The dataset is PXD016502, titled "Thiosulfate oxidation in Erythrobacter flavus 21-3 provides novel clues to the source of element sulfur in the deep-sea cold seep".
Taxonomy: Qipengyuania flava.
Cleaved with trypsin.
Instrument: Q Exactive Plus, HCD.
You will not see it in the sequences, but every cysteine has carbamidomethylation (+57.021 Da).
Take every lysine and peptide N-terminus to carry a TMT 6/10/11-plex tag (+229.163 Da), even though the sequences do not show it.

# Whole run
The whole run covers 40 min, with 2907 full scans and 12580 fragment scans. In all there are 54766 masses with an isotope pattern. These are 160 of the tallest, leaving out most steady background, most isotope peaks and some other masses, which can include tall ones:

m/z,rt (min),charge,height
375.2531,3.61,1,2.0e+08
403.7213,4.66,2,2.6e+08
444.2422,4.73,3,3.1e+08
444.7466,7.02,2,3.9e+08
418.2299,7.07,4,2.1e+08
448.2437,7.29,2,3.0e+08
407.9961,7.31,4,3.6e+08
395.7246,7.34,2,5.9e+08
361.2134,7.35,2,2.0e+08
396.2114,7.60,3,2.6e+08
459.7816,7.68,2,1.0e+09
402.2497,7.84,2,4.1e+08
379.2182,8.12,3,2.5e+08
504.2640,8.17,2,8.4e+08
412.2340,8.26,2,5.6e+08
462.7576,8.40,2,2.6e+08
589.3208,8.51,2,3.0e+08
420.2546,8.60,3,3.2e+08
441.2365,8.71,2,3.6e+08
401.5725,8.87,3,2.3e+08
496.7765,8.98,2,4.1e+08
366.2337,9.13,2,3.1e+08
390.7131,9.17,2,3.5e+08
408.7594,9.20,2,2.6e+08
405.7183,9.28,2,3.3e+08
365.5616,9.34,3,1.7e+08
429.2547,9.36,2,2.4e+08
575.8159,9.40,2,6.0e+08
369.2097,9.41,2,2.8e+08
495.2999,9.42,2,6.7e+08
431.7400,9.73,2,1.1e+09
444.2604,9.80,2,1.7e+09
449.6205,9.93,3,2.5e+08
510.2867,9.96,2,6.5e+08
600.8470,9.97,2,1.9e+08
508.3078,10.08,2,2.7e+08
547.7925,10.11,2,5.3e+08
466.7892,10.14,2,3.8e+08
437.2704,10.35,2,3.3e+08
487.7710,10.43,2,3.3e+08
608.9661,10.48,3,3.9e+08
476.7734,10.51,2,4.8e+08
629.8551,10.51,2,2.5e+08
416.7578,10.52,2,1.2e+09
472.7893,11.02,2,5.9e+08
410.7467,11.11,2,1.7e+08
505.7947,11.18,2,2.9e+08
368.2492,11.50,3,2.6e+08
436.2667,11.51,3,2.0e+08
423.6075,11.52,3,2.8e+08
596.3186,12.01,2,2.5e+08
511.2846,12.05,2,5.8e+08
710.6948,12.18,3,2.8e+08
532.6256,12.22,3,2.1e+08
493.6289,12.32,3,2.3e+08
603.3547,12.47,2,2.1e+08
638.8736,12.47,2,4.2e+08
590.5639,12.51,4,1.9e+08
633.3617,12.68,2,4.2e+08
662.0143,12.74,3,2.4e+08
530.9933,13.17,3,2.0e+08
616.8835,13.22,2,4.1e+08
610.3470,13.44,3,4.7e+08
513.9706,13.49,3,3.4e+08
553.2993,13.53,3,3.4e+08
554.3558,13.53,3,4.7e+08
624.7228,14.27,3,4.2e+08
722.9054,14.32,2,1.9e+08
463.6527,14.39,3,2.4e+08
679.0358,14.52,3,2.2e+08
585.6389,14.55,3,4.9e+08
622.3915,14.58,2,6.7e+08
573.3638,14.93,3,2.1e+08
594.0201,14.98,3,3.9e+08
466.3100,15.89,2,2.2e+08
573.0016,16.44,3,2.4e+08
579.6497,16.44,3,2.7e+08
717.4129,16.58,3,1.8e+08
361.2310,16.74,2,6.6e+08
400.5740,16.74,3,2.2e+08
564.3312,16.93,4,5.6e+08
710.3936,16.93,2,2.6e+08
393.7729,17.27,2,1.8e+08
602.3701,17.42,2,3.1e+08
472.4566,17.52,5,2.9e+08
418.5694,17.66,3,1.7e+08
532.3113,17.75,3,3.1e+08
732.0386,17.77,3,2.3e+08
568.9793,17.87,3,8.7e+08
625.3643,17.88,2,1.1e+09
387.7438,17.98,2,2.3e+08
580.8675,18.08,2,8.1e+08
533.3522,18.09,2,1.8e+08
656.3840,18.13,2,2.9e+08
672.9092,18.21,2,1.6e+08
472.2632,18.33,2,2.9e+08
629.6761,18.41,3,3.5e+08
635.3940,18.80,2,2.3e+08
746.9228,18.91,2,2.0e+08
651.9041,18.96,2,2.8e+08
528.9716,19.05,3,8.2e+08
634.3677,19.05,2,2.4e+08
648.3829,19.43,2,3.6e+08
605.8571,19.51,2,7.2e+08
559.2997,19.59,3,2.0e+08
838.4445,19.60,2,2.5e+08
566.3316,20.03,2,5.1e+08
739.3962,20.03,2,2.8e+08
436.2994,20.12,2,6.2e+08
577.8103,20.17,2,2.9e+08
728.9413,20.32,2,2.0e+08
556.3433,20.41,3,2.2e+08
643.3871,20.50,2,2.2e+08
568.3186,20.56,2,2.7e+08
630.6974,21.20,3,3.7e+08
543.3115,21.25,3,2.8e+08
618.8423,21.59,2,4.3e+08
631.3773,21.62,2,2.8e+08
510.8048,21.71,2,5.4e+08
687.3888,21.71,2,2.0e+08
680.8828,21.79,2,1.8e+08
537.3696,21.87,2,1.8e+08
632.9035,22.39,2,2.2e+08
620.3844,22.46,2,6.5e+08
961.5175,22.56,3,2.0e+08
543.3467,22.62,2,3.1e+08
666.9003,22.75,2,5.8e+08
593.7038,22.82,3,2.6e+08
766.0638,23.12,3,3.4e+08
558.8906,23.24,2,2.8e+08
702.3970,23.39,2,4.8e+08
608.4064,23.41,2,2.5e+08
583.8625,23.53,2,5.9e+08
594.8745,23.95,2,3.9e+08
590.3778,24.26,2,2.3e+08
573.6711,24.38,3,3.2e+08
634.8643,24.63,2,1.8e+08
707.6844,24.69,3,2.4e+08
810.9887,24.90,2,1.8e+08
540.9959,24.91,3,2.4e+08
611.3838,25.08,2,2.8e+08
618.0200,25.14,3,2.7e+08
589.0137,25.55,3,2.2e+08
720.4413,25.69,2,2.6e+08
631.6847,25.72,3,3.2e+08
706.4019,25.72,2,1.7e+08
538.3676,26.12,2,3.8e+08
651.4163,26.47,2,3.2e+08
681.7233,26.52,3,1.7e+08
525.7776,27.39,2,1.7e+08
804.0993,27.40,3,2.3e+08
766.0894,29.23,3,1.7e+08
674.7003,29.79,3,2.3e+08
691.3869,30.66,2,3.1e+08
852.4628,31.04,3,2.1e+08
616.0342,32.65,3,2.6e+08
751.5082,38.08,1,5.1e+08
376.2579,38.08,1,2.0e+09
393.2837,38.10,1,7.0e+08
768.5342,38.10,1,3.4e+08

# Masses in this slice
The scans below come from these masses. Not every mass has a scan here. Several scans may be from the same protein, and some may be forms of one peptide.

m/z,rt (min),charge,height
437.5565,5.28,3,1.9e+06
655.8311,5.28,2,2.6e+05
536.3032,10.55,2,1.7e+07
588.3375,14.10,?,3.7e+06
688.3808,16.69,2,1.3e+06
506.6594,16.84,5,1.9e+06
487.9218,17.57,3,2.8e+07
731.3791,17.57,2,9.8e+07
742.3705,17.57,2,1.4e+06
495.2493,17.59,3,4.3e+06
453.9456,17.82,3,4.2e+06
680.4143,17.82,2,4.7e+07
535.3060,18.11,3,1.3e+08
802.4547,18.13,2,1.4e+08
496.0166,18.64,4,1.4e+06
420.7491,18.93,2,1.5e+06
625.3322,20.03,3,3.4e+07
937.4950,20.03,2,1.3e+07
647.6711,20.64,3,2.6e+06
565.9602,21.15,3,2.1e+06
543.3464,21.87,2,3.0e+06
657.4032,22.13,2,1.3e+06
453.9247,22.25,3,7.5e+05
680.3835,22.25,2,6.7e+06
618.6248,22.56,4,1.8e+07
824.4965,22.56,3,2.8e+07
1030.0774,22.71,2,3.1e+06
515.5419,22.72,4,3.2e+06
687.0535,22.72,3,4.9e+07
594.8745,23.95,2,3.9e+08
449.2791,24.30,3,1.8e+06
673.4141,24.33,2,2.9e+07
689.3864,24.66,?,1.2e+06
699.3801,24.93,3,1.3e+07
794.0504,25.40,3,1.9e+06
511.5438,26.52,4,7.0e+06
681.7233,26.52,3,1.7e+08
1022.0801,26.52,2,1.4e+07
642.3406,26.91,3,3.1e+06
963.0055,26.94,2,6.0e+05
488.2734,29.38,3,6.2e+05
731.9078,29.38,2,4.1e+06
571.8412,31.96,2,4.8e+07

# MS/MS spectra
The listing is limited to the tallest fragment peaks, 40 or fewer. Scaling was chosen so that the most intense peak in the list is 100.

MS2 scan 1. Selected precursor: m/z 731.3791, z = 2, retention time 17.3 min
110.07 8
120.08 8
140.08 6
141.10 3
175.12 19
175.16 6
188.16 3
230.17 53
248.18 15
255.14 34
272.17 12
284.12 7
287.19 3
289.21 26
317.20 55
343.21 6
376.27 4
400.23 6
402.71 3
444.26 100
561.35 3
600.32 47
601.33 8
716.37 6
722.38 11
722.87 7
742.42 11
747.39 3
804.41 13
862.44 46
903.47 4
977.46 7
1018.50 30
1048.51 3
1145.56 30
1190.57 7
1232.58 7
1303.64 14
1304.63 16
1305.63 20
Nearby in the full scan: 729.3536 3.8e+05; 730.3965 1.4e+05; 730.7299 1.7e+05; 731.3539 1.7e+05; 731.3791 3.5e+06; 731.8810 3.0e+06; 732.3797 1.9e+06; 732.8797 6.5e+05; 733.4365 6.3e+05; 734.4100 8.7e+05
Best candidate: SPADFGVDTAPR, probability 99%
Source protein: Electron transfer flavoprotein subunit beta (D0Y83_02625, A0A222ER76, Qipengyuania flava)
Marked peaks: 120.08 imm(F), 175.12 y1, 230.17 cleaved tag, 255.14 y2-NH3, 272.17 y2, 284.12 int. PAD, 289.21 a1, 317.20 b1, 343.21 y3, 444.26 y4, 600.32 b4, 722.38 precursor-H2O^2, 722.87 precursor-NH3^2, 747.39 b5, 804.41 b6, 862.44 y8, 903.47 b7, 977.46 y9, 1018.50 b8, 1048.51 y10, 1145.56 y11, 1190.57 b10

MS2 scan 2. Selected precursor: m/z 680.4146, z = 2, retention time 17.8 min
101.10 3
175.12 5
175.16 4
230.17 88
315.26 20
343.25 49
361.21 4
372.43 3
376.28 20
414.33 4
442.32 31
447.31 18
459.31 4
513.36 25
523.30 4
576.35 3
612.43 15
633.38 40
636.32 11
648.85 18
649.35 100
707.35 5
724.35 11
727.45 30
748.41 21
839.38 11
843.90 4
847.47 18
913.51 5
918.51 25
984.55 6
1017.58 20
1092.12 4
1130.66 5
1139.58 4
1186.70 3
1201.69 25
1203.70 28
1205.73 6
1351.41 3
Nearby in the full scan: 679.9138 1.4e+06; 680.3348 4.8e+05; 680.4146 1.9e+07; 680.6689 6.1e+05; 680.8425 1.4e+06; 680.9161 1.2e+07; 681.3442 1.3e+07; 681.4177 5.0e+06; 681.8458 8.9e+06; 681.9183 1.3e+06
Best candidate: LVAVDGEAK, probability 99%
Source protein: Pyridine nucleotide-disulfide oxidoreductase (EKJ_26060, A0A3T1CL81, Qipengyuania flava)
Marked peaks: 230.17 cleaved tag, 315.26 a1, 343.25 b1, 376.28 y1, 414.33 a2, 442.32 b2, 447.31 y2, 513.36 b3, 576.35 y3, 612.43 b4, 633.38 y4, 727.45 b5, 748.41 y5, 847.47 y6, 913.51 b7, 918.51 y7, 984.55 b8, 1017.58 y8

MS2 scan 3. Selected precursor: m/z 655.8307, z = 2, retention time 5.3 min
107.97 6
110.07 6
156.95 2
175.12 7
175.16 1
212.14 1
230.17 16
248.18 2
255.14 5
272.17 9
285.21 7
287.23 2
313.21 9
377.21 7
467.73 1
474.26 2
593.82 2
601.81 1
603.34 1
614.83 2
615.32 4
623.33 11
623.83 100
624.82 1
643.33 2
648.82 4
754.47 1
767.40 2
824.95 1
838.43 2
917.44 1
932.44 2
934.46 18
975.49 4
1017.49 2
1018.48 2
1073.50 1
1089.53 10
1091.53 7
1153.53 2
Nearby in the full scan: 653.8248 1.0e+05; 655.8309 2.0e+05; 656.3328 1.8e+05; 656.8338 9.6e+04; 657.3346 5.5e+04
Best candidate: M[+15.9949]PGHYAHPR, probability 98%
Source protein: Amidohydrolase (D0Y83_06185, A0A5P6NA95, Qipengyuania flava)
Marked peaks: 110.07 imm(H), 175.12 y1, 230.17 cleaved tag, 255.14 y2-NH3, 272.17 y2, 377.21 b1, 467.73 y8^2, 474.26 b2, 623.83 precursor-CH4SO^2, 643.33 y5, 767.40 b5-CH4SO, 917.44 y8-NH3, 934.46 y8

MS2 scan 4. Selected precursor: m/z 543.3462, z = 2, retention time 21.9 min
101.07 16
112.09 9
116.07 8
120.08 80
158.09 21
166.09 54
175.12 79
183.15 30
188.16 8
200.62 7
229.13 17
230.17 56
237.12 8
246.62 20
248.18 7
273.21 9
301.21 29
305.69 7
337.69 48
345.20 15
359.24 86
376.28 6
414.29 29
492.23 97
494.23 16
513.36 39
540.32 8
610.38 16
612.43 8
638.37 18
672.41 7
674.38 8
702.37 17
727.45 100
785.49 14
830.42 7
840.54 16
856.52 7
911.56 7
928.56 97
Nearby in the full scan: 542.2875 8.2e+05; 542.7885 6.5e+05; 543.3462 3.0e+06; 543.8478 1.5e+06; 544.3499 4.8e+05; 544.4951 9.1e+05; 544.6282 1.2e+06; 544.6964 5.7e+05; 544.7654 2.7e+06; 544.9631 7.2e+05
Best candidate: ALVVDLAR, probability 98%
Source protein: Uncharacterized protein (D0Y83_13090, A0A222ETL1, Qipengyuania flava)
Marked peaks: 112.09 imm(R-NH3), 158.09 y1-NH3, 175.12 y1, 229.13 y2-NH3, 230.17 cleaved tag, 273.21 a1, 301.21 b1, 359.24 y3, 414.29 b2, 513.36 b3, 612.43 b4, 672.41 y6, 727.45 b5, 785.49 y7, 840.54 b6

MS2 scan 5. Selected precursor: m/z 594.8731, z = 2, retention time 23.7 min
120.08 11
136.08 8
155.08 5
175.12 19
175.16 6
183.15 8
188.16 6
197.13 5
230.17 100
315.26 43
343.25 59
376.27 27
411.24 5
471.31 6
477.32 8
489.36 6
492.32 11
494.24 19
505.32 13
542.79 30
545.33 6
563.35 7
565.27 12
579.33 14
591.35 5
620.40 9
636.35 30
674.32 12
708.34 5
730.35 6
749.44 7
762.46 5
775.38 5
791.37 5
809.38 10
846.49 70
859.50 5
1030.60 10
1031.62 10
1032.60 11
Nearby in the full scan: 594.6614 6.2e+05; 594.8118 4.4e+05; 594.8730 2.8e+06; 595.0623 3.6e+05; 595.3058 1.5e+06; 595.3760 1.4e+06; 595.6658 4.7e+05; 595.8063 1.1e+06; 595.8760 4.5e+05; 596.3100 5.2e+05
Best candidate: unknown

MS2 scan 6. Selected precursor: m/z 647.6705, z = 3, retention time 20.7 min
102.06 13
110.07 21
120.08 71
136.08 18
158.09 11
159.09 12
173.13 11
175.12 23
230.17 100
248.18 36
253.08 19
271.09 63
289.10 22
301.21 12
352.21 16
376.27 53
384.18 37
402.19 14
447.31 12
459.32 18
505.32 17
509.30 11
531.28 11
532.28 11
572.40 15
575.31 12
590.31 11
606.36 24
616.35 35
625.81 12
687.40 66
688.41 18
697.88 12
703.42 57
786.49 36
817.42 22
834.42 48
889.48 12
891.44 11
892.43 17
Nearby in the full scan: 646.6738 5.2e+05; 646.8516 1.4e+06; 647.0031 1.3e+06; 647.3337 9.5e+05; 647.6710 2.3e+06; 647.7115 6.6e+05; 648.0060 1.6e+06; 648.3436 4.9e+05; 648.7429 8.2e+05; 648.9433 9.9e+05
Best candidate: ASLDAM[+15.9949]FADAPTEK, probability 99%
Source protein: Amidohydrolase (D0Y83_06185, A0A5P6NA95, Qipengyuania flava)
Marked peaks: 102.06 imm(E), 120.08 imm(F), 230.17 cleaved tag, 301.21 b1, 352.21 y4^2, 376.27 y1, 505.32 y2, 606.36 y3, 616.35 b4, 703.42 y4, 834.42 b6, 889.48 y6

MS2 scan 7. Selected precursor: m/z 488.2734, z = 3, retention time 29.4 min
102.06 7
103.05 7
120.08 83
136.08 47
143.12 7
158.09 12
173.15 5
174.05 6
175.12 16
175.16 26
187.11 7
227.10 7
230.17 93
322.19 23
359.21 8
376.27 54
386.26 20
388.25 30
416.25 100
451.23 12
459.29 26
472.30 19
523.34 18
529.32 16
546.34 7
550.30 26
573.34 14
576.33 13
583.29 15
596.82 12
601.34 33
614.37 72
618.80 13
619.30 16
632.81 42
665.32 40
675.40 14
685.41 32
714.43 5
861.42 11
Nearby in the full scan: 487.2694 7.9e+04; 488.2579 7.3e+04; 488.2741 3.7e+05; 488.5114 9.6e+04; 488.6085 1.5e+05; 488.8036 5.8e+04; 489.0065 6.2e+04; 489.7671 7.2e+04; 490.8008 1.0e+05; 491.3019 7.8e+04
Best candidate: GVLDAIDVEFR, probability 99%
Source protein: Pyridine nucleotide-disulfide oxidoreductase (EKJ_26060, A0A3T1CL81, Qipengyuania flava)
Marked peaks: 102.06 imm(E), 120.08 imm(F), 158.09 y1-NH3, 175.12 y1, 230.17 cleaved tag, 322.19 y2, 386.26 b2, 451.23 y3, 550.30 y4, 614.37 b4, 665.32 y5, 685.41 b5

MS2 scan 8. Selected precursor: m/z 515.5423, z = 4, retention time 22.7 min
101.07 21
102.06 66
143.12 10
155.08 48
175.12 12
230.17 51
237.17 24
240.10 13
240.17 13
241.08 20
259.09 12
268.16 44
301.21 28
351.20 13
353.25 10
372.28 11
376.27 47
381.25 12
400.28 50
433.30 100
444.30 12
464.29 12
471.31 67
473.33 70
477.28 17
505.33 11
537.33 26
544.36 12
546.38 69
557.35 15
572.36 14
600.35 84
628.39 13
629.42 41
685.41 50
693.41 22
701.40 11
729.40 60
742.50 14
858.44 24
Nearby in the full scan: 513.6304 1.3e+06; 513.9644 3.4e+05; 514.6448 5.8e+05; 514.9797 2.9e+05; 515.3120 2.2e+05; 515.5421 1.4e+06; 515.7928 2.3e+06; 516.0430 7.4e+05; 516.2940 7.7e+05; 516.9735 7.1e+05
Best candidate: AVAEEEQPGLIM[+15.9949]LGK, probability 99%
Source protein: Electron transfer flavoprotein subunit beta (D0Y83_02625, A0A222ER76, Qipengyuania flava)
Marked peaks: 101.07 imm(Q), 102.06 imm(E), 155.08 int. PG, 230.17 cleaved tag, 241.08 int. EE-H2O, 259.09 int. EE, 268.16 int. PGL, 301.21 b1, 372.28 a2, 376.27 y1, 381.25 int. PGLI, 400.28 b2, 433.30 y2, 471.31 b3, 505.33 y8-CH4SO^2, 537.33 y8^2, 546.38 y3, 572.36 a4, 600.35 b4, 629.42 y4-CH4SO, 693.41 y4, 701.40 a5, 729.40 b5, 742.50 y5-CH4SO, 858.44 b6

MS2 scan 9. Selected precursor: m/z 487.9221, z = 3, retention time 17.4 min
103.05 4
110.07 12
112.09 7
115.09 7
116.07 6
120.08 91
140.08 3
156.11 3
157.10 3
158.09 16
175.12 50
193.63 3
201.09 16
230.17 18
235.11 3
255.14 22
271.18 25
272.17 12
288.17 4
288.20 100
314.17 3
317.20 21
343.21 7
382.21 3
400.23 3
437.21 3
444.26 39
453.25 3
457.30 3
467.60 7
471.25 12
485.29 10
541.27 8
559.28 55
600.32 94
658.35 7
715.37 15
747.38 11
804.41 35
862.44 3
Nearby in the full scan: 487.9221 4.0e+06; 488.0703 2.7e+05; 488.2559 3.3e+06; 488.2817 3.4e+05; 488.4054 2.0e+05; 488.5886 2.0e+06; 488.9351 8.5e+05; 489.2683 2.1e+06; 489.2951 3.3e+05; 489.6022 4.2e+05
The same neutral mass as scan 1, in a different charge state and at about the same time. Shared peaks include that scan's b4, b5, b6, y1, y2, y3, y4 and y8.
Best candidate: SPADFGVDTAPR, probability 99%
Source protein: Electron transfer flavoprotein subunit beta (D0Y83_02625, A0A222ER76, Qipengyuania flava)
Marked peaks: 112.09 imm(R-NH3), 120.08 imm(F), 157.10 int. GV, 158.09 y1-NH3, 175.12 y1, 230.17 cleaved tag, 255.14 y2-NH3, 272.17 y2, 317.20 b1, 343.21 y3, 444.26 y4, 457.30 a3, 485.29 b3, 541.27 y5-H2O, 559.28 y5, 600.32 b4, 658.35 y6, 715.37 y7, 747.38 b5, 804.41 b6, 862.44 y8

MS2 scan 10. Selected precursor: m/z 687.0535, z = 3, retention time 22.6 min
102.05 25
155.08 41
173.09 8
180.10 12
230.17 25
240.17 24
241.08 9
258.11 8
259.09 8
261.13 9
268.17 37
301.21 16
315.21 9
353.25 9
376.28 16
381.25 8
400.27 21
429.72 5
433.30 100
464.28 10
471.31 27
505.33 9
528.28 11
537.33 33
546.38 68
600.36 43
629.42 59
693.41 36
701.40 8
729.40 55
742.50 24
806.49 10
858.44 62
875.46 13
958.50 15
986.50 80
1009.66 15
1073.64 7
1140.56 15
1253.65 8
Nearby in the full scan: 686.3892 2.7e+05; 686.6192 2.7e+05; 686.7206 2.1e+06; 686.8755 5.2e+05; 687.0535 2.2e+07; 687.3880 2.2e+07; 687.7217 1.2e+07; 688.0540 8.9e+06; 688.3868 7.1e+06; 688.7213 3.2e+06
Same neutral mass as scan 8, in a different charge state and at about the same time. Shared peaks include scan 8's b4, b5, b6, y1, y2, y3, y4 and y8^2.
Best candidate: AVAEEEQPGLIM[+15.9949]LGK, probability 99%
Source protein: Electron transfer flavoprotein subunit beta (D0Y83_02625, A0A222ER76, Qipengyuania flava)
Marked peaks: 102.05 imm(E), 155.08 int. PG, 230.17 cleaved tag, 241.08 int. EE-H2O, 258.11 int. EQ, 259.09 int. EE, 261.13 int. IM[+15.9949], 268.17 int. PGL, 301.21 b1, 376.28 y1, 381.25 int. PGLI, 400.27 b2, 433.30 y2, 471.31 b3, 505.33 y8-CH4SO^2, 528.28 int. PGLIM[+15.9949], 537.33 y8^2, 546.38 y3, 600.36 b4, 629.42 y4-CH4SO, 693.41 y4, 701.40 a5, 729.40 b5, 742.50 y5-CH4SO, 806.49 y5, 858.44 b6, 958.50 a7, 986.50 b7, 1009.66 y8-CH4SO, 1073.64 y8, 1140.56 b9, 1253.65 b10

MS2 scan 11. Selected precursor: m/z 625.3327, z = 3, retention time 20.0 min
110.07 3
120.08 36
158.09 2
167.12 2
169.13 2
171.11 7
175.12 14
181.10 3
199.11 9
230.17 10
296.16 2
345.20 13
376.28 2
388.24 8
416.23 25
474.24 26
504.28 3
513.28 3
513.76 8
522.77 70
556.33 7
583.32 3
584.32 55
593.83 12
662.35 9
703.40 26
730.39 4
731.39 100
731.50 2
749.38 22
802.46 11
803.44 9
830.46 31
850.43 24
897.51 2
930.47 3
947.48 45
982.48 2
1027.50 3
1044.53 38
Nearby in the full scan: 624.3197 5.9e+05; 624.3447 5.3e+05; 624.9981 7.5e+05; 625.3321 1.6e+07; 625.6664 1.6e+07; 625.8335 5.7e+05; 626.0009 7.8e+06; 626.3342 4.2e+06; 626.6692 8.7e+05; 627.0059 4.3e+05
Best candidate: DAPAFVPPTSGTSLER, probability 99%
Source protein: Amidohydrolase (D0Y83_06185, A0A5P6NA95, Qipengyuania flava)
Marked peaks: 120.08 imm(F), 158.09 y1-NH3, 171.11 int. PT-CO, 175.12 y1, 181.10 int. PT-H2O, 199.11 int. PT, 230.17 cleaved tag, 296.16 int. PPT, 345.20 b1, 388.24 a2, 416.23 b2, 474.24 y9^2, 504.28 y4, 513.28 b3, 513.76 y10-H2O^2, 522.77 y10^2, 556.33 a4, 584.32 b4, 662.35 y6, 703.40 a5, 731.39 b5, 749.38 y7, 802.46 a6, 830.46 b6, 850.43 y8, 947.48 y9, 1027.50 y10-NH3, 1044.53 y10

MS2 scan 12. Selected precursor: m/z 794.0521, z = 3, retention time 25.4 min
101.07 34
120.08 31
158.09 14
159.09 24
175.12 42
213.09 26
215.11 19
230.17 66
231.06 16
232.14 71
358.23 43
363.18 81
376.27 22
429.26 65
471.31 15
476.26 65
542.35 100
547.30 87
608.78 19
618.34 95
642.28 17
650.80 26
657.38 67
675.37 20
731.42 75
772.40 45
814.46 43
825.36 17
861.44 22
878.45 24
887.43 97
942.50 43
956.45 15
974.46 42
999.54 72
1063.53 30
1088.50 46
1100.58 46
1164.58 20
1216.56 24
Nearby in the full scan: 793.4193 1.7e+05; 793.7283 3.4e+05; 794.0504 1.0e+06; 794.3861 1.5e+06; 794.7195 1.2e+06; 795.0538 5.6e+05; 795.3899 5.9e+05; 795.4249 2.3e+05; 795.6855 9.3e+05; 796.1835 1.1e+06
Best candidate: QAIDDDSNQTGQM[+15.9949]LAALMGR, probability 99%
Source protein: Electron transfer flavoprotein subunit beta (D0Y83_02625, A0A222ER76, Qipengyuania flava)
Marked peaks: 101.07 imm(Q), 158.09 y1-NH3, 175.12 y1, 215.11 y2-NH3, 230.17 cleaved tag, 231.06 int. DD, 232.14 y2, 358.23 b1, 363.18 y3, 429.26 b2, 476.26 y4, 542.35 b3, 547.30 y5, 618.34 y6, 657.38 b4, 731.42 y7, 772.40 b5, 814.46 y8-CH4SO, 878.45 y8, 887.43 b6, 956.45 b7-H2O, 974.46 b7, 999.54 y10-CH4SO, 1063.53 y10, 1088.50 b8, 1100.58 y11-CH4SO, 1164.58 y11, 1216.56 b9

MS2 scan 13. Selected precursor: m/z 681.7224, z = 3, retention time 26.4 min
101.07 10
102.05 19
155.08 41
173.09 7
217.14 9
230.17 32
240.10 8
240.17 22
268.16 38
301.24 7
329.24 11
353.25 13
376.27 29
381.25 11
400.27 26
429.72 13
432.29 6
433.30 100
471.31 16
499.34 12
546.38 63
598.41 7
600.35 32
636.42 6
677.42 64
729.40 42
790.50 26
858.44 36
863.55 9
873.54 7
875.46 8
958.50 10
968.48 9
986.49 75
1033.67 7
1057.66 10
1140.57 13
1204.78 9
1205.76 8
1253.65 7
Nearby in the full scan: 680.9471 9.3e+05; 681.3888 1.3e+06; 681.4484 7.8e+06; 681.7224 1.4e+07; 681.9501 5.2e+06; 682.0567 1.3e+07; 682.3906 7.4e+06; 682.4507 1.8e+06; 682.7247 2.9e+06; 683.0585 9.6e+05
Compared with scan 10, the neutral mass is about 15.99 Da lighter. Recurring here: scan 10's b5, b6, b7, b9, b10, y1, y2 and y3. Shifted by that mass: scan 10's y4 to 677.42, y5 to 790.50, y8 to 1057.66.
Best candidate: AVAEEEQPGLIMLGK, probability 99%
Source protein: Electron transfer flavoprotein subunit beta (D0Y83_02625, A0A222ER76, Qipengyuania flava)
Marked peaks: 101.07 imm(Q), 102.05 imm(E), 155.08 int. PG, 230.17 cleaved tag, 268.16 int. PGL, 376.27 y1, 381.25 int. PGLI, 400.27 b2, 433.30 y2, 471.31 b3, 546.38 y3, 600.35 b4, 677.42 y4, 729.40 b5, 790.50 y5, 858.44 b6, 958.50 a7, 968.48 b7-H2O, 986.49 b7, 1057.66 y8, 1140.57 b9, 1253.65 b10
Another precursor seems to contribute: VAVVQFIK, charge 2, m/z 681.45; its peaks: 499.34 b3, 598.41 b4, 636.42 y3, 863.55 y5, 873.54 b6

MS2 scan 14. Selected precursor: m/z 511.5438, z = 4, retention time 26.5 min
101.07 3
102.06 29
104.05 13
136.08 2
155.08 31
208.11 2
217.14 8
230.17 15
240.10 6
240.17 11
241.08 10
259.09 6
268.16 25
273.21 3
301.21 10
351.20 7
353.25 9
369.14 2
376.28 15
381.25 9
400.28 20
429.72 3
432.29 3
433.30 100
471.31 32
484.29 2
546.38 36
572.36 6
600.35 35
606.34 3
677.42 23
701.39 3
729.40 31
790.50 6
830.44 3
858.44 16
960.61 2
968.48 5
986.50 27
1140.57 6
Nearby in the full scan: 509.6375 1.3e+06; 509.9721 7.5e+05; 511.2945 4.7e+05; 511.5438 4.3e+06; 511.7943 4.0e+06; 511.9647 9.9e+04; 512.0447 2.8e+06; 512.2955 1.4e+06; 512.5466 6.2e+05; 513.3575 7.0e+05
Same neutral mass as scan 13, at another charge and at about the same time. The peaks in common include scan 13's b6, b7, b9, y1, y2, y3, y4 and y5.
Best candidate: AVAEEEQPGLIMLGK, probability 99%
Source protein: Electron transfer flavoprotein subunit beta (D0Y83_02625, A0A222ER76, Qipengyuania flava)
Marked peaks: 101.07 imm(Q), 102.06 imm(E), 104.05 imm(M), 155.08 int. PG, 230.17 cleaved tag, 241.08 int. EE-H2O, 259.09 int. EE, 268.16 int. PGL, 273.21 a1, 301.21 b1, 376.28 y1, 381.25 int. PGLI, 400.28 b2, 433.30 y2, 471.31 b3, 546.38 y3, 572.36 a4, 600.35 b4, 677.42 y4, 729.40 b5, 790.50 y5, 830.44 a6, 858.44 b6, 960.61 y7, 968.48 b7-H2O, 986.50 b7, 1140.57 b9

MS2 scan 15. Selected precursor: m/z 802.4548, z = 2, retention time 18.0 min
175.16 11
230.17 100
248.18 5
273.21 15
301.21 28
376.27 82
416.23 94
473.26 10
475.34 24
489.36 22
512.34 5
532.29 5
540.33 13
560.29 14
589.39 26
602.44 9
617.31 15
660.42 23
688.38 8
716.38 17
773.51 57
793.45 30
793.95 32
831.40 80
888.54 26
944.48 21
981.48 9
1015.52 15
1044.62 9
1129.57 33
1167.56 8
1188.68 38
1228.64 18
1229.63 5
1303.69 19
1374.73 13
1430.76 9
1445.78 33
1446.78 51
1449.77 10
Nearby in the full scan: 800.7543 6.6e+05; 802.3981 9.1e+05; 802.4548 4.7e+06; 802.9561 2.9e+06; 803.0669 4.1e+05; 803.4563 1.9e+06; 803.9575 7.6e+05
Best candidate: ADGSGVDLANVK, probability 99%
Source protein: Electron transfer flavoprotein subunit beta (D0Y83_02625, A0A222ER76, Qipengyuania flava)
Marked peaks: 230.17 cleaved tag, 273.21 a1, 301.21 b1, 376.27 y1, 416.23 b2, 473.26 b3, 475.34 y2, 532.29 a4, 560.29 b4, 589.39 y3, 617.31 b5, 660.42 y4, 688.38 a6, 716.38 b6, 773.51 y5, 793.45 precursor-H2O^2, 793.95 precursor-NH3^2, 831.40 b7, 888.54 y6, 944.48 b8, 1015.52 b9, 1044.62 y8, 1129.57 b10, 1188.68 y10, 1228.64 b11, 1303.69 y11

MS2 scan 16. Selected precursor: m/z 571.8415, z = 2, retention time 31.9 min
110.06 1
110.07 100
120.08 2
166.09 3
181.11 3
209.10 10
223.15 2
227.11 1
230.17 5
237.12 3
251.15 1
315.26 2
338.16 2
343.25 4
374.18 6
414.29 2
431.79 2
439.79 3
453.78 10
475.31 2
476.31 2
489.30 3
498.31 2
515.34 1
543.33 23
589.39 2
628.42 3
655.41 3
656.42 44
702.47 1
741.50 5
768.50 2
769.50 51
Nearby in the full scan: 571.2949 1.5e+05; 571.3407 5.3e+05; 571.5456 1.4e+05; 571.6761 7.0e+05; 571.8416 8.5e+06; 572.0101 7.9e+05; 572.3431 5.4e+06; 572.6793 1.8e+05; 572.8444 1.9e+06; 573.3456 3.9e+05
Best candidate: IAELLHAF, probability 99%
Source protein: Biopolymer transport protein ExbB (D0Y83_02420, A0A5P6N8G8, Qipengyuania flava)
Marked peaks: 110.07 imm(H), 120.08 imm(F), 166.09 y1, 181.11 int. HA-CO, 209.10 int. HA, 223.15 int. LH-CO, 230.17 cleaved tag, 237.12 y2, 251.15 int. LH, 315.26 a1, 343.25 b1, 374.18 y3, 414.29 b2, 453.78 b6^2, 489.30 b7^2, 515.34 a3, 543.33 b3, 628.42 a4, 656.42 b4, 741.50 a5, 769.50 b5

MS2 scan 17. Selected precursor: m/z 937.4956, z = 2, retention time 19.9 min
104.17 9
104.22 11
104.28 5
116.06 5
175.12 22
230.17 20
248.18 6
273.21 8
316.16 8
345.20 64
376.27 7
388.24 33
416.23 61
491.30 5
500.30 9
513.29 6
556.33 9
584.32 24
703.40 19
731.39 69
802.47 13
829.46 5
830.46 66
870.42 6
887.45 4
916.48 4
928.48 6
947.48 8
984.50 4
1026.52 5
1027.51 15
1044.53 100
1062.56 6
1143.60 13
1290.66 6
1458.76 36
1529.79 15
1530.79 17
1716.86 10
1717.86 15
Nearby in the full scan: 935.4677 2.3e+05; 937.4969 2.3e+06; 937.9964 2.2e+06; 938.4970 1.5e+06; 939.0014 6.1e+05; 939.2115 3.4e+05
The same neutral mass as scan 11, in a different charge state and at about the same time. Recurring here: that scan's b2, b3, b4, b5, b6, y1, y9 and y10.
Best candidate: DAPAFVPPTSGTSLER, probability 99%
Source protein: Amidohydrolase (D0Y83_06185, A0A5P6NA95, Qipengyuania flava)
Marked peaks: 175.12 y1, 230.17 cleaved tag, 316.16 int. PAF, 345.20 b1, 388.24 a2, 416.23 b2, 513.29 b3, 556.33 a4, 584.32 b4, 703.40 a5, 731.39 b5, 802.47 a6, 830.46 b6, 928.48 precursor-H2O^2, 947.48 y9, 1026.52 y10-H2O, 1027.51 y10-NH3, 1044.53 y10, 1143.60 y11, 1290.66 y12, 1458.76 y14, 1529.79 y15, 1530.79 y15 13C

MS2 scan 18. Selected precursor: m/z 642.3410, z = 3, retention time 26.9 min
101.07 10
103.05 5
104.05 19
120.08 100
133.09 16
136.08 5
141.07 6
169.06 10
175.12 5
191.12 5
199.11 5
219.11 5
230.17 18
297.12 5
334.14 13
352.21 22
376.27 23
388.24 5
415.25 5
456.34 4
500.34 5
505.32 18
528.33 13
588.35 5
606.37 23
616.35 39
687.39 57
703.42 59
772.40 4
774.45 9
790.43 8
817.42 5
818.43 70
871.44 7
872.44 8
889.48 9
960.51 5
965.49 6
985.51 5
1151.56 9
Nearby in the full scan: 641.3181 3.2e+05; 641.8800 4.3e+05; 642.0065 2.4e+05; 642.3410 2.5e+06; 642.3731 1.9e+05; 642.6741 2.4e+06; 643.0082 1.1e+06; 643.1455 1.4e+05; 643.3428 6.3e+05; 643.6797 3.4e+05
Compared with scan 6, the neutral mass is about 15.99 Da lighter. Recurring here: that scan's b4, y1, y2, y3, y4, y4^2 and y6. Shifted by that mass: scan 6's b6 to 818.43.
Best candidate: ASLDAMFADAPTEK, probability 99%
Source protein: Amidohydrolase (D0Y83_06185, A0A5P6NA95, Qipengyuania flava)
Marked peaks: 104.05 imm(M), 120.08 imm(F), 191.12 int. FA-CO, 199.11 int. PT, 219.11 int. FA, 230.17 cleaved tag, 334.14 int. FAD, 352.21 y4^2, 376.27 y1, 388.24 b2, 505.32 y2, 588.35 y3-H2O, 606.37 y3, 616.35 b4, 687.39 b5, 703.42 y4, 774.45 y5, 790.43 a6, 818.43 b6, 889.48 y6, 960.51 y7, 965.49 b7, 1151.56 b9

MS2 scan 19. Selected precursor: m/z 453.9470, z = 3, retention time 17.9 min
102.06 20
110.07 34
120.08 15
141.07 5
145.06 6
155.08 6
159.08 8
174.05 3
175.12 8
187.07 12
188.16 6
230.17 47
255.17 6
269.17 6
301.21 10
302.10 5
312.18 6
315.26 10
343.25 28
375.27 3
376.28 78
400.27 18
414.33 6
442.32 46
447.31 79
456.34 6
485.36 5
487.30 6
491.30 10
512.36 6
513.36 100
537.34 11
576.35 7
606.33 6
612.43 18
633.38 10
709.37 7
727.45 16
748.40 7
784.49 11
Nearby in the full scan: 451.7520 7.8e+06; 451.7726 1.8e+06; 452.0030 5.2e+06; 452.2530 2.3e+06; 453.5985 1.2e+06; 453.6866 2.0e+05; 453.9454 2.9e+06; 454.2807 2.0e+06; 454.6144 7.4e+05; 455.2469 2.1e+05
The same neutral mass as scan 2, in a different charge state and at about the same time. Shared peaks include scan 2's b3, b4, b5, y1, y2, y3, y4 and y5.
Best candidate: LVAVDGEAK, probability 99%
Source protein: Pyridine nucleotide-disulfide oxidoreductase (EKJ_26060, A0A3T1CL81, Qipengyuania flava)
Marked peaks: 102.06 imm(E), 159.08 int. GE-CO, 187.07 int. GE, 230.17 cleaved tag, 302.10 int. DGE, 315.26 a1, 343.25 b1, 376.28 y1, 414.33 a2, 442.32 b2, 447.31 y2, 485.36 a3, 513.36 b3, 576.35 y3, 612.43 b4, 633.38 y4, 727.45 b5, 748.40 y5

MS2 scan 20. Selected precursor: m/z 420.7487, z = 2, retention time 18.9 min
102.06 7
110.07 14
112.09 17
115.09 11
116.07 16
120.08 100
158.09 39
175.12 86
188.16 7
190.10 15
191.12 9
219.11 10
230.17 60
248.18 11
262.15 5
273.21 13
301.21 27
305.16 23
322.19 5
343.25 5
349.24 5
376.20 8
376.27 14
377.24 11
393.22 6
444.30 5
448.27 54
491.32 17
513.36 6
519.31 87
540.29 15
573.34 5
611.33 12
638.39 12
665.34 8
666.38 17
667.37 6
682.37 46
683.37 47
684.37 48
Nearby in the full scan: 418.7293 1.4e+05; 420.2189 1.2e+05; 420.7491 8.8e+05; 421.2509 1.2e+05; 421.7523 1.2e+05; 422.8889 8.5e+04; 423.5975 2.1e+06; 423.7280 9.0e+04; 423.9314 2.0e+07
Best candidate: no confident match

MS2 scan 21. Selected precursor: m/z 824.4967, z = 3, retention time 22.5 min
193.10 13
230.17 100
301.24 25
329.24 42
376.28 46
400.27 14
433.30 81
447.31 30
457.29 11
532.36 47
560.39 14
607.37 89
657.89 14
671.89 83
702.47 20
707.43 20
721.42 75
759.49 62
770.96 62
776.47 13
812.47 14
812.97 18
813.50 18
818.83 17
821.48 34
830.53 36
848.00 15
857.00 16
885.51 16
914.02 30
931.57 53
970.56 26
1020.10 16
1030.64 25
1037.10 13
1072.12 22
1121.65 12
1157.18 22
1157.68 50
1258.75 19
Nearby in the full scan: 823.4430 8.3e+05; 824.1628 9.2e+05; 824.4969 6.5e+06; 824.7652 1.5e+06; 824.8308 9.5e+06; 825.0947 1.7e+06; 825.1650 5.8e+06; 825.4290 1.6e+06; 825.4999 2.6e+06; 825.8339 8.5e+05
Best candidate: VAGLNKGDEVVTAGGLVGK, probability 99%
Source protein: Sec translocon accessory complex subunit YajC (YajC, A0A3T1CHU6, Qipengyuania flava)
Marked peaks: 230.17 cleaved tag, 301.24 a1, 329.24 b1, 376.28 y1, 400.27 b2, 433.30 y2, 457.29 b3, 532.36 y3, 607.37 b8^2, 671.89 b9^2, 702.47 y5, 721.42 b10^2, 759.49 y6, 770.96 b11^2, 812.47 b12-H2O^2, 812.97 b12-NH3^2, 813.50 y7-NH3, 821.48 b12^2, 830.53 y7, 848.00 b13-H2O^2, 857.00 b13^2, 885.51 b14^2, 914.02 b15^2, 931.57 y8, 970.56 b16^2, 1020.10 b17^2, 1030.64 y9, 1072.12 y18^2, 1258.75 y11

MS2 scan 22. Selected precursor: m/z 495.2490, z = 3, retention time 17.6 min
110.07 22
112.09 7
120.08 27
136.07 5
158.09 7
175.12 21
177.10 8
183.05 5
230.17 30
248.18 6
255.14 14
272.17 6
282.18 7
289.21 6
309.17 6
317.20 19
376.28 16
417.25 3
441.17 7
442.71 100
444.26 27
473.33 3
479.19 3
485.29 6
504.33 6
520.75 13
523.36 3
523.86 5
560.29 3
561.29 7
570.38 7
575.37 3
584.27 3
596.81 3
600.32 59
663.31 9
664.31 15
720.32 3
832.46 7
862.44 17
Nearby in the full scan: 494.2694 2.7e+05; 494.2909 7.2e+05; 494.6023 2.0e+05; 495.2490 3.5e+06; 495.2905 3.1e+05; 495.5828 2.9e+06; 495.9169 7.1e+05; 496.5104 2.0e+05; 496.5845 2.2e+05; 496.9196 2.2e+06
Against scan 9, this peptide measures about 21.98 Da heavier. The peaks in common include that scan's b1, b3, b4, y1, y2 and y4.
Best candidate: SPADFGVDTAPR with a sodium ion in place of a proton (+21.982 Da); the site is not settled, probability 90%
Source protein: Electron transfer flavoprotein subunit beta (D0Y83_02625, A0A222ER76, Qipengyuania flava)
Marked peaks: 112.09 imm(R-NH3), 120.08 imm(F), 158.09 y1-NH3, 175.12 y1, 230.17 cleaved tag, 255.14 y2-NH3, 272.17 y2, 289.21 a1, 317.20 b1, 441.17 int. FGVD[+21.9819], 442.71 y8^2, 444.26 y4, 485.29 b3, 584.27 y11^2, 600.32 b4, 663.31 y6-NH3, 720.32 y7-NH3

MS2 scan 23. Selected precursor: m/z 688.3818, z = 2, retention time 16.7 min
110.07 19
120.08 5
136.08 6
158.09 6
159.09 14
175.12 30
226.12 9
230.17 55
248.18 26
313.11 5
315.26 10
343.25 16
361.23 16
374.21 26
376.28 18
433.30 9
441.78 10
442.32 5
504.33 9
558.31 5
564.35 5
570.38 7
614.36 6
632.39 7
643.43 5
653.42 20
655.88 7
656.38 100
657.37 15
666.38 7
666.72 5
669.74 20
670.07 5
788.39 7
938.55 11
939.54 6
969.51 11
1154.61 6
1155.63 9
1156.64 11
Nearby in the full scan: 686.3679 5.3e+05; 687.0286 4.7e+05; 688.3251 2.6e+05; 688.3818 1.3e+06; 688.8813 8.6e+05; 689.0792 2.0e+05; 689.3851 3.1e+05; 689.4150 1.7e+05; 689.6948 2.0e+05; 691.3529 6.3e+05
Best candidate: IVQM[+15.9949]VADAQR, probability 99%
Source protein: Heavy metal translocating P-type ATPase (D0Y83_08960, A0A222EVK9, Qipengyuania flava)
Marked peaks: 158.09 y1-NH3, 175.12 y1, 230.17 cleaved tag, 315.26 a1, 343.25 b1, 374.21 y3, 442.32 b2, 570.38 b3, 653.42 b4-CH4SO, 656.38 precursor-CH4SO^2, 938.55 b7-CH4SO, 969.51 y9-CH4SO

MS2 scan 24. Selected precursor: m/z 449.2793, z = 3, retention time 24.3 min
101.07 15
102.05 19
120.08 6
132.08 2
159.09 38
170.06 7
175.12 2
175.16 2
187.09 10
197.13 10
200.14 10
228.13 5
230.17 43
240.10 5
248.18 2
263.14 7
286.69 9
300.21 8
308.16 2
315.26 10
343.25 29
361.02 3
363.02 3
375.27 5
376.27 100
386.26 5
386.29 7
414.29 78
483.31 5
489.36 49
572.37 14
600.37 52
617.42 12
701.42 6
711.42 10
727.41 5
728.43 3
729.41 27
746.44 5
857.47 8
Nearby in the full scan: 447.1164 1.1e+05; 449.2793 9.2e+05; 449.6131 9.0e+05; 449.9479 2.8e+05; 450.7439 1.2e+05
Best candidate: LAWEQIK, probability 99%
Source protein: Pyridine nucleotide-disulfide oxidoreductase (EKJ_26060, A0A3T1CL81, Qipengyuania flava)
Marked peaks: 101.07 imm(Q), 102.05 imm(E), 159.09 imm(W), 230.17 cleaved tag, 315.26 a1, 343.25 b1, 376.27 y1, 386.29 a2, 414.29 b2, 489.36 y2, 572.37 a3, 600.37 b3, 617.42 y3, 701.42 a4, 729.41 b4, 857.47 b5

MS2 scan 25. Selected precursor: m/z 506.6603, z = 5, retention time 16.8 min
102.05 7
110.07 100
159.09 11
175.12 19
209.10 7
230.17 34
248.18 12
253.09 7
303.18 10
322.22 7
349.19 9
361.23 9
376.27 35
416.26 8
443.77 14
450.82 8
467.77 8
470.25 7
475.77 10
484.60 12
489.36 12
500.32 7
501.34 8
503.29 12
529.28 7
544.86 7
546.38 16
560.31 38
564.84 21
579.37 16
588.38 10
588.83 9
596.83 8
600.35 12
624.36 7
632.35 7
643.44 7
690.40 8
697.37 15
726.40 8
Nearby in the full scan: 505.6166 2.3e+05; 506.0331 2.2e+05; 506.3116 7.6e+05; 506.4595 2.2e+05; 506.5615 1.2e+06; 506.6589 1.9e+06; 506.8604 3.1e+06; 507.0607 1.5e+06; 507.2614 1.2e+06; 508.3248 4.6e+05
Best candidate: M[+15.9949]TDKLEAHDWMHGSLQR, probability 85% / MTDKLEAHDWM[+15.9949]HGSLQR, probability 15%
Source protein: Biopolymer transport protein ExbB (D0Y83_02420, A0A5P6N8G8, Qipengyuania flava)
Marked peaks (top candidate): 102.05 imm(E), 110.07 imm(H), 159.09 imm(W), 175.12 y1, 209.10 int. AH, 230.17 cleaved tag, 253.09 int. HD, 303.18 y2, 349.19 y6^2, 416.26 y3, 475.77 b4^2, 503.29 y4, 560.31 y5, 596.83 b6^2, 632.35 b7^2, 697.37 y6

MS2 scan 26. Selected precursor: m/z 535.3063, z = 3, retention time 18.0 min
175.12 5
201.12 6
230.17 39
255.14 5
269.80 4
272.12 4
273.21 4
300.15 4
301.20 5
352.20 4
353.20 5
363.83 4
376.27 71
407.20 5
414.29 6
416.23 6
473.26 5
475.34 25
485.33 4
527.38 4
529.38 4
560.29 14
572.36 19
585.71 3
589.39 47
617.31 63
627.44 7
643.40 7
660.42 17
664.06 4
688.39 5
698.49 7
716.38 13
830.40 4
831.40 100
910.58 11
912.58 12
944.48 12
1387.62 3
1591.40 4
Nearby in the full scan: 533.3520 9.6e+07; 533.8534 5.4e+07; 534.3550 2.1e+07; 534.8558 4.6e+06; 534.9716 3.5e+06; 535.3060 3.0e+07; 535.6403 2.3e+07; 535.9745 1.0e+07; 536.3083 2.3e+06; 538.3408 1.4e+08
The same neutral mass as scan 15, in a different charge state and at about the same time. Recurring here: scan 15's b5, b6, b7, b8, y1, y2, y3 and y4.
Best candidate: ADGSGVDLANVK, probability 99%
Source protein: Electron transfer flavoprotein subunit beta (D0Y83_02625, A0A222ER76, Qipengyuania flava)
Marked peaks: 230.17 cleaved tag, 272.12 int. GVD, 273.21 a1, 301.20 b1, 376.27 y1, 416.23 b2, 473.26 b3, 475.34 y2, 560.29 b4, 572.36 y3-NH3, 589.39 y3, 617.31 b5, 643.40 y4-NH3, 660.42 y4, 688.39 a6, 716.38 b6, 831.40 b7, 944.48 b8

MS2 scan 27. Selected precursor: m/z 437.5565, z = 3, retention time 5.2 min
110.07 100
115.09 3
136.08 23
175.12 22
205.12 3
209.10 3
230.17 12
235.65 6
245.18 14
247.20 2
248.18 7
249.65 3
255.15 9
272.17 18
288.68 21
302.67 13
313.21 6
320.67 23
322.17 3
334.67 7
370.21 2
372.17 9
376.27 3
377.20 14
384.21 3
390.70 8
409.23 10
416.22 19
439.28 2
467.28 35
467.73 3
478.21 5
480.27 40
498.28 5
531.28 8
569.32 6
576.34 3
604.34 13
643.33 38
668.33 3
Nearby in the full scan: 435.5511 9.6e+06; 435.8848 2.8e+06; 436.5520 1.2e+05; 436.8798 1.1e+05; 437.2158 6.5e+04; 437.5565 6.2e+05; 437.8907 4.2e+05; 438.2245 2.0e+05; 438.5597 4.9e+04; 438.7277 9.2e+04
Same neutral mass as scan 3, in a different charge state and at about the same time. The peaks in common include that scan's b1, y1, y2, y5 and y8^2.
Best candidate: M[+15.9949]PGHYAHPR, probability 99%
Source protein: Amidohydrolase (D0Y83_06185, A0A5P6NA95, Qipengyuania flava)
Marked peaks: 110.07 imm(H), 136.08 imm(Y), 175.12 y1, 205.12 y3^2, 209.10 int. AH, 230.17 cleaved tag, 255.15 y2-NH3, 272.17 y2, 322.17 y5^2, 334.67 b4^2, 372.17 int. HYA, 377.20 b1, 390.70 y6^2, 409.23 y3, 416.22 precursor-CH4SO^3, 467.28 b3-CH4SO, 467.73 y8^2, 480.27 y4, 531.28 b3, 604.34 b4-CH4SO, 643.33 y5, 668.33 b4

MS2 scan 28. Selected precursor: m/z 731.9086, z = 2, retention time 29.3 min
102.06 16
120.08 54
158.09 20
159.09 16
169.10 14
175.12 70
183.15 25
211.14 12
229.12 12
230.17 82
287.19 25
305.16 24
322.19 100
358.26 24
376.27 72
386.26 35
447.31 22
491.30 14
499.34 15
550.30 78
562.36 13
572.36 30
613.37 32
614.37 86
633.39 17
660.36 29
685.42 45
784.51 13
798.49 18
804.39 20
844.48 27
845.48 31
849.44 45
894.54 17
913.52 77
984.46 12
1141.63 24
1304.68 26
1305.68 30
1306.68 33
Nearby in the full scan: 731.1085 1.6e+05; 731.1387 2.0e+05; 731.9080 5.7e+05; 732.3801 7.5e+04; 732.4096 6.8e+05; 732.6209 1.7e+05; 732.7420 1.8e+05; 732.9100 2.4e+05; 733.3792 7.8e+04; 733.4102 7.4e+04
Same neutral mass as scan 7, at another charge and at about the same time. Shared peaks include that scan's b2, b4, y1, y2 and y4.
Best candidate: GVLDAIDVEFR, probability 99%
Source protein: Pyridine nucleotide-disulfide oxidoreductase (EKJ_26060, A0A3T1CL81, Qipengyuania flava)
Marked peaks: 102.06 imm(E), 120.08 imm(F), 158.09 y1-NH3, 175.12 y1, 229.12 int. LD, 230.17 cleaved tag, 287.19 b1, 305.16 y2-NH3, 322.19 y2, 358.26 a2, 386.26 b2, 499.34 b3, 550.30 y4, 614.37 b4, 798.49 b6, 849.44 y7, 913.52 b7, 1141.63 b9

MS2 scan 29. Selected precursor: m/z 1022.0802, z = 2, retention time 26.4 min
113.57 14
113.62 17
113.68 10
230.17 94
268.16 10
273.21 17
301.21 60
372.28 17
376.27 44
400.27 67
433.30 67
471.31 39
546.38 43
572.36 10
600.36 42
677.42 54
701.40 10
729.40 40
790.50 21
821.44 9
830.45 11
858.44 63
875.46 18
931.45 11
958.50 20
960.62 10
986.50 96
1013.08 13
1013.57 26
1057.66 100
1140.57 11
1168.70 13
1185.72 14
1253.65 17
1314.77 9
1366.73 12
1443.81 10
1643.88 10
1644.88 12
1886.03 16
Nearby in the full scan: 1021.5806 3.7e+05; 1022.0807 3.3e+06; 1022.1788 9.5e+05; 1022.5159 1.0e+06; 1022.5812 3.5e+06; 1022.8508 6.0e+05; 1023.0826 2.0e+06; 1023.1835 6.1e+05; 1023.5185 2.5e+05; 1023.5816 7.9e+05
Same neutral mass as scan 14, at another charge and at about the same time. Recurring here: scan 14's b6, b7, b9, y1, y2, y3, y4 and y5.
Best candidate: AVAEEEQPGLIMLGK, probability 99%
Source protein: Electron transfer flavoprotein subunit beta (D0Y83_02625, A0A222ER76, Qipengyuania flava)
Marked peaks: 230.17 cleaved tag, 268.16 int. PGL, 273.21 a1, 301.21 b1, 372.28 a2, 376.27 y1, 400.27 b2, 433.30 y2, 471.31 b3, 546.38 y3, 572.36 a4, 600.36 b4, 677.42 y4, 701.40 a5, 729.40 b5, 790.50 y5, 858.44 b6, 958.50 a7, 986.50 b7, 1013.08 precursor-H2O^2, 1013.57 precursor-NH3^2, 1057.66 y8, 1140.57 b9, 1168.70 y9-NH3, 1185.72 y9, 1253.65 b10, 1314.77 y10, 1366.73 b11, 1443.81 y11, 1643.88 y13, 1644.88 y13 13C

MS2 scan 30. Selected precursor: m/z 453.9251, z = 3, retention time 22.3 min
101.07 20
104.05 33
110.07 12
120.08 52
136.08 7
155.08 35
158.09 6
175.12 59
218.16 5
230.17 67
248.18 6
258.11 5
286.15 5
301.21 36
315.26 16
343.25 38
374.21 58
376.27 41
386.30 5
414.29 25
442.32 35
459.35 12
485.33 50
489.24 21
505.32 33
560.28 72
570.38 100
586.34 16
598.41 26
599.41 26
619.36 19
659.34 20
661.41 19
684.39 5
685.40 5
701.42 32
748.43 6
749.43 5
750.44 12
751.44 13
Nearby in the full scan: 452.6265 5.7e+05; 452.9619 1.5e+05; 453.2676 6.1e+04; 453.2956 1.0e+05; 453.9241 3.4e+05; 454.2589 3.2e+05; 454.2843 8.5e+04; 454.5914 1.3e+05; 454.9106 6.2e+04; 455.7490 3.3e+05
Compared with scan 23, this peptide measures about 16.00 Da lighter. The peaks in common include that scan's b1, b2, b3, y1 and y3.
Best candidate: IVQMVADAQR, probability 99%
Source protein: Heavy metal translocating P-type ATPase (D0Y83_08960, A0A222EVK9, Qipengyuania flava)
Marked peaks: 101.07 imm(Q), 104.05 imm(M), 158.09 y1-NH3, 175.12 y1, 230.17 cleaved tag, 258.11 int. ADA, 286.15 y2-NH3, 315.26 a1, 343.25 b1, 374.21 y3, 442.32 b2, 489.24 y4, 560.28 y5, 570.38 b3, 659.34 y6, 684.39 b4-NH3, 701.42 b4

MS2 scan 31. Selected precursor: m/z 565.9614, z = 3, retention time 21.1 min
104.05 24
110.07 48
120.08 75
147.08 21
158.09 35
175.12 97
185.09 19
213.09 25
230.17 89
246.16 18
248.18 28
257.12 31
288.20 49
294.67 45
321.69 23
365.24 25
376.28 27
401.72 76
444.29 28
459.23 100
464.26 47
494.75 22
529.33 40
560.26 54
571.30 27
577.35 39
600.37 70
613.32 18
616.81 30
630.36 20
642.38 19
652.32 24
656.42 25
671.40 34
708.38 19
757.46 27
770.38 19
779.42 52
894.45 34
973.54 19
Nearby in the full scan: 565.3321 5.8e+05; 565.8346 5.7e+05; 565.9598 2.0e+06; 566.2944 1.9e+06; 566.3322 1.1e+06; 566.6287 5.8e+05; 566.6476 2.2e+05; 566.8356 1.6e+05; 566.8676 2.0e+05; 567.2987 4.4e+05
Best candidate: SRDVDDAMIAFAR, probability 99%
Source protein: Alpha/beta hydrolase (D0Y83_03325, A0A5P6N8X1, Qipengyuania flava)
Marked peaks: 104.05 imm(M), 120.08 imm(F), 158.09 y1-NH3, 175.12 y1, 230.17 cleaved tag, 294.67 b3^2, 401.72 b5^2, 459.23 b6^2, 464.26 y4, 494.75 b7^2, 560.26 b8^2, 571.30 b3-NH3, 577.35 y5, 616.81 b9^2, 652.32 b10^2, 708.38 y6, 779.42 y7, 894.45 y8

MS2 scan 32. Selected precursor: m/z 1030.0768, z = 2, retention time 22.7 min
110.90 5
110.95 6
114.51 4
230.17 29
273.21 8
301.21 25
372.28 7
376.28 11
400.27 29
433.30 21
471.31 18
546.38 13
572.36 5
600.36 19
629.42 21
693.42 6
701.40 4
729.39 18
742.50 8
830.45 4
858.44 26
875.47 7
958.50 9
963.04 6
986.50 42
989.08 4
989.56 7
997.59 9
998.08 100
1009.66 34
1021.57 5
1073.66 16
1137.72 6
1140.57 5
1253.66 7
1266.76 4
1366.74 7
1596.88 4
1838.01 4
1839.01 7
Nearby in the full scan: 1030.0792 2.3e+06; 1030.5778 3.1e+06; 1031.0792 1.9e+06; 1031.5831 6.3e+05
Same neutral mass as scan 10, in a different charge state and at about the same time. Shared peaks include that scan's b7, b9, b10, y1, y2, y3, y4 and y8.
Best candidate: AVAEEEQPGLIM[+15.9949]LGK, probability 99%
Source protein: Electron transfer flavoprotein subunit beta (D0Y83_02625, A0A222ER76, Qipengyuania flava)
Marked peaks: 230.17 cleaved tag, 273.21 a1, 301.21 b1, 372.28 a2, 376.28 y1, 400.27 b2, 433.30 y2, 471.31 b3, 546.38 y3, 572.36 a4, 600.36 b4, 629.42 y4-CH4SO, 693.42 y4, 701.40 a5, 729.39 b5, 742.50 y5-CH4SO, 830.45 y13^2, 858.44 b6, 958.50 a7, 986.50 b7, 998.08 precursor-CH4SO^2, 1009.66 y8-CH4SO, 1021.57 precursor-NH3^2, 1073.66 y8, 1137.72 y9-CH4SO, 1140.57 b9, 1253.66 b10, 1266.76 y10-CH4SO, 1366.74 b11

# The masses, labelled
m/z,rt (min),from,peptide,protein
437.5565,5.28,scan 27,M[+15.9949]PGHYAHPR,Amidohydrolase (A0A5P6NA95)
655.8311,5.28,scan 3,M[+15.9949]PGHYAHPR,Amidohydrolase (A0A5P6NA95)
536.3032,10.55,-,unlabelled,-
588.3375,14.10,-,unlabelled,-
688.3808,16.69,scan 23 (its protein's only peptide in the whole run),IVQM[+15.9949]VADAQR,Heavy metal translocating P-type ATPase (A0A222EVK9) (rests on one peptide)
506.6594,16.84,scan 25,M[+15.9949]TDKLEAHDWMHGSLQR (site uncertain),Biopolymer transport protein ExbB (A0A5P6N8G8)
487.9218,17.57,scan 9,SPADFGVDTAPR,Electron transfer flavoprotein subunit beta (A0A222ER76)
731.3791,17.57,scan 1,SPADFGVDTAPR,Electron transfer flavoprotein subunit beta (A0A222ER76)
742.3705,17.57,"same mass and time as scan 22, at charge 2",SPADFGVDTAPR with a sodium ion in place of a proton (+21.982 Da); the site is not settled,Electron transfer flavoprotein subunit beta (A0A222ER76)
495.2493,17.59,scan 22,SPADFGVDTAPR with a sodium ion in place of a proton (+21.982 Da) (unlocalised),Electron transfer flavoprotein subunit beta (A0A222ER76)
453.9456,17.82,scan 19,LVAVDGEAK,Pyridine nucleotide-disulfide oxidoreductase (A0A3T1CL81)
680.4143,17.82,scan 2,LVAVDGEAK,Pyridine nucleotide-disulfide oxidoreductase (A0A3T1CL81)
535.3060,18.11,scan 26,ADGSGVDLANVK,Electron transfer flavoprotein subunit beta (A0A222ER76)
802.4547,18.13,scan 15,ADGSGVDLANVK,Electron transfer flavoprotein subunit beta (A0A222ER76)
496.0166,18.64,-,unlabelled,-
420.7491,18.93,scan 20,unlabelled,-
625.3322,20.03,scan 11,DAPAFVPPTSGTSLER,Amidohydrolase (A0A5P6NA95)
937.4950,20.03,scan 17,DAPAFVPPTSGTSLER,Amidohydrolase (A0A5P6NA95)
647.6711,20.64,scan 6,ASLDAM[+15.9949]FADAPTEK,Amidohydrolase (A0A5P6NA95)
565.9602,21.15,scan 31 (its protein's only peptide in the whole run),SRDVDDAMIAFAR,Alpha/beta hydrolase (A0A5P6N8X1) (rests on one peptide)
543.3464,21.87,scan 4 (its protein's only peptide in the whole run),ALVVDLAR,Uncharacterized protein (A0A222ETL1) (rests on one peptide)
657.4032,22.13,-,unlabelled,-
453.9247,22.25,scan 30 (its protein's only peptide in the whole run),IVQMVADAQR,Heavy metal translocating P-type ATPase (A0A222EVK9) (rests on one peptide)
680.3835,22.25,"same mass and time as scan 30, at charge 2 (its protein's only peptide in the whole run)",IVQMVADAQR,Heavy metal translocating P-type ATPase (A0A222EVK9) (rests on one peptide)
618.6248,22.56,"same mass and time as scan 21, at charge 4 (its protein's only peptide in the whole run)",VAGLNKGDEVVTAGGLVGK,YajC (rests on one peptide)
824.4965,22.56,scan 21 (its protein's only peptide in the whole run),VAGLNKGDEVVTAGGLVGK,YajC (rests on one peptide)
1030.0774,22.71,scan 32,AVAEEEQPGLIM[+15.9949]LGK,Electron transfer flavoprotein subunit beta (A0A222ER76)
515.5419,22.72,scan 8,AVAEEEQPGLIM[+15.9949]LGK,Electron transfer flavoprotein subunit beta (A0A222ER76)
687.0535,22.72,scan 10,AVAEEEQPGLIM[+15.9949]LGK,Electron transfer flavoprotein subunit beta (A0A222ER76)
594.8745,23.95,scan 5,unlabelled,-
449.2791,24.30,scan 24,LAWEQIK,Pyridine nucleotide-disulfide oxidoreductase (A0A3T1CL81)
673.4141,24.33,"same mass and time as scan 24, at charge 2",LAWEQIK,Pyridine nucleotide-disulfide oxidoreductase (A0A3T1CL81)
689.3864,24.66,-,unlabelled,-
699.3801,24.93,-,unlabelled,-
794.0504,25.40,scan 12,QAIDDDSNQTGQM[+15.9949]LAALMGR,Electron transfer flavoprotein subunit beta (A0A222ER76)
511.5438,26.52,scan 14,AVAEEEQPGLIMLGK,Electron transfer flavoprotein subunit beta (A0A222ER76)
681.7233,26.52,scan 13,AVAEEEQPGLIMLGK,Electron transfer flavoprotein subunit beta (A0A222ER76)
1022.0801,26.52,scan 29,AVAEEEQPGLIMLGK,Electron transfer flavoprotein subunit beta (A0A222ER76)
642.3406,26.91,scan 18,ASLDAMFADAPTEK,Amidohydrolase (A0A5P6NA95)
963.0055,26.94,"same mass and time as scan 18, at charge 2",ASLDAMFADAPTEK,Amidohydrolase (A0A5P6NA95)
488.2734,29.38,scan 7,GVLDAIDVEFR,Pyridine nucleotide-disulfide oxidoreductase (A0A3T1CL81)
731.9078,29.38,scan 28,GVLDAIDVEFR,Pyridine nucleotide-disulfide oxidoreductase (A0A3T1CL81)
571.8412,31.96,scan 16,IAELLHAF,Biopolymer transport protein ExbB (A0A5P6N8G8)

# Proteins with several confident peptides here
- Scans 1, 8, 9, 10, 12, 13, 14, 15, 22, 26, 29 and 32: 4 peptides of Electron transfer flavoprotein subunit beta (D0Y83_02625, A0A222ER76, Qipengyuania flava). These scans cover residues 21-32, 103-137 and 203-214 of its 248 residues.
- Scans 2, 7, 19, 24 and 28: 3 peptides of Pyridine nucleotide-disulfide oxidoreductase (EKJ_26060, A0A3T1CL81, Qipengyuania flava). These scans cover residues 112-118, 183-193 and 226-234 of its 408 residues.
- Scans 3, 6, 11, 17, 18 and 27: 3 peptides of Amidohydrolase (D0Y83_06185, A0A5P6NA95, Qipengyuania flava). These scans cover residues 489-497 and 660-689 of its 1108 residues.
- Scans 16 and 25: 2 peptides of Biopolymer transport protein ExbB (D0Y83_02420, A0A5P6N8G8, Qipengyuania flava). These scans cover residues 106-122 and 210-217 of its 260 residues.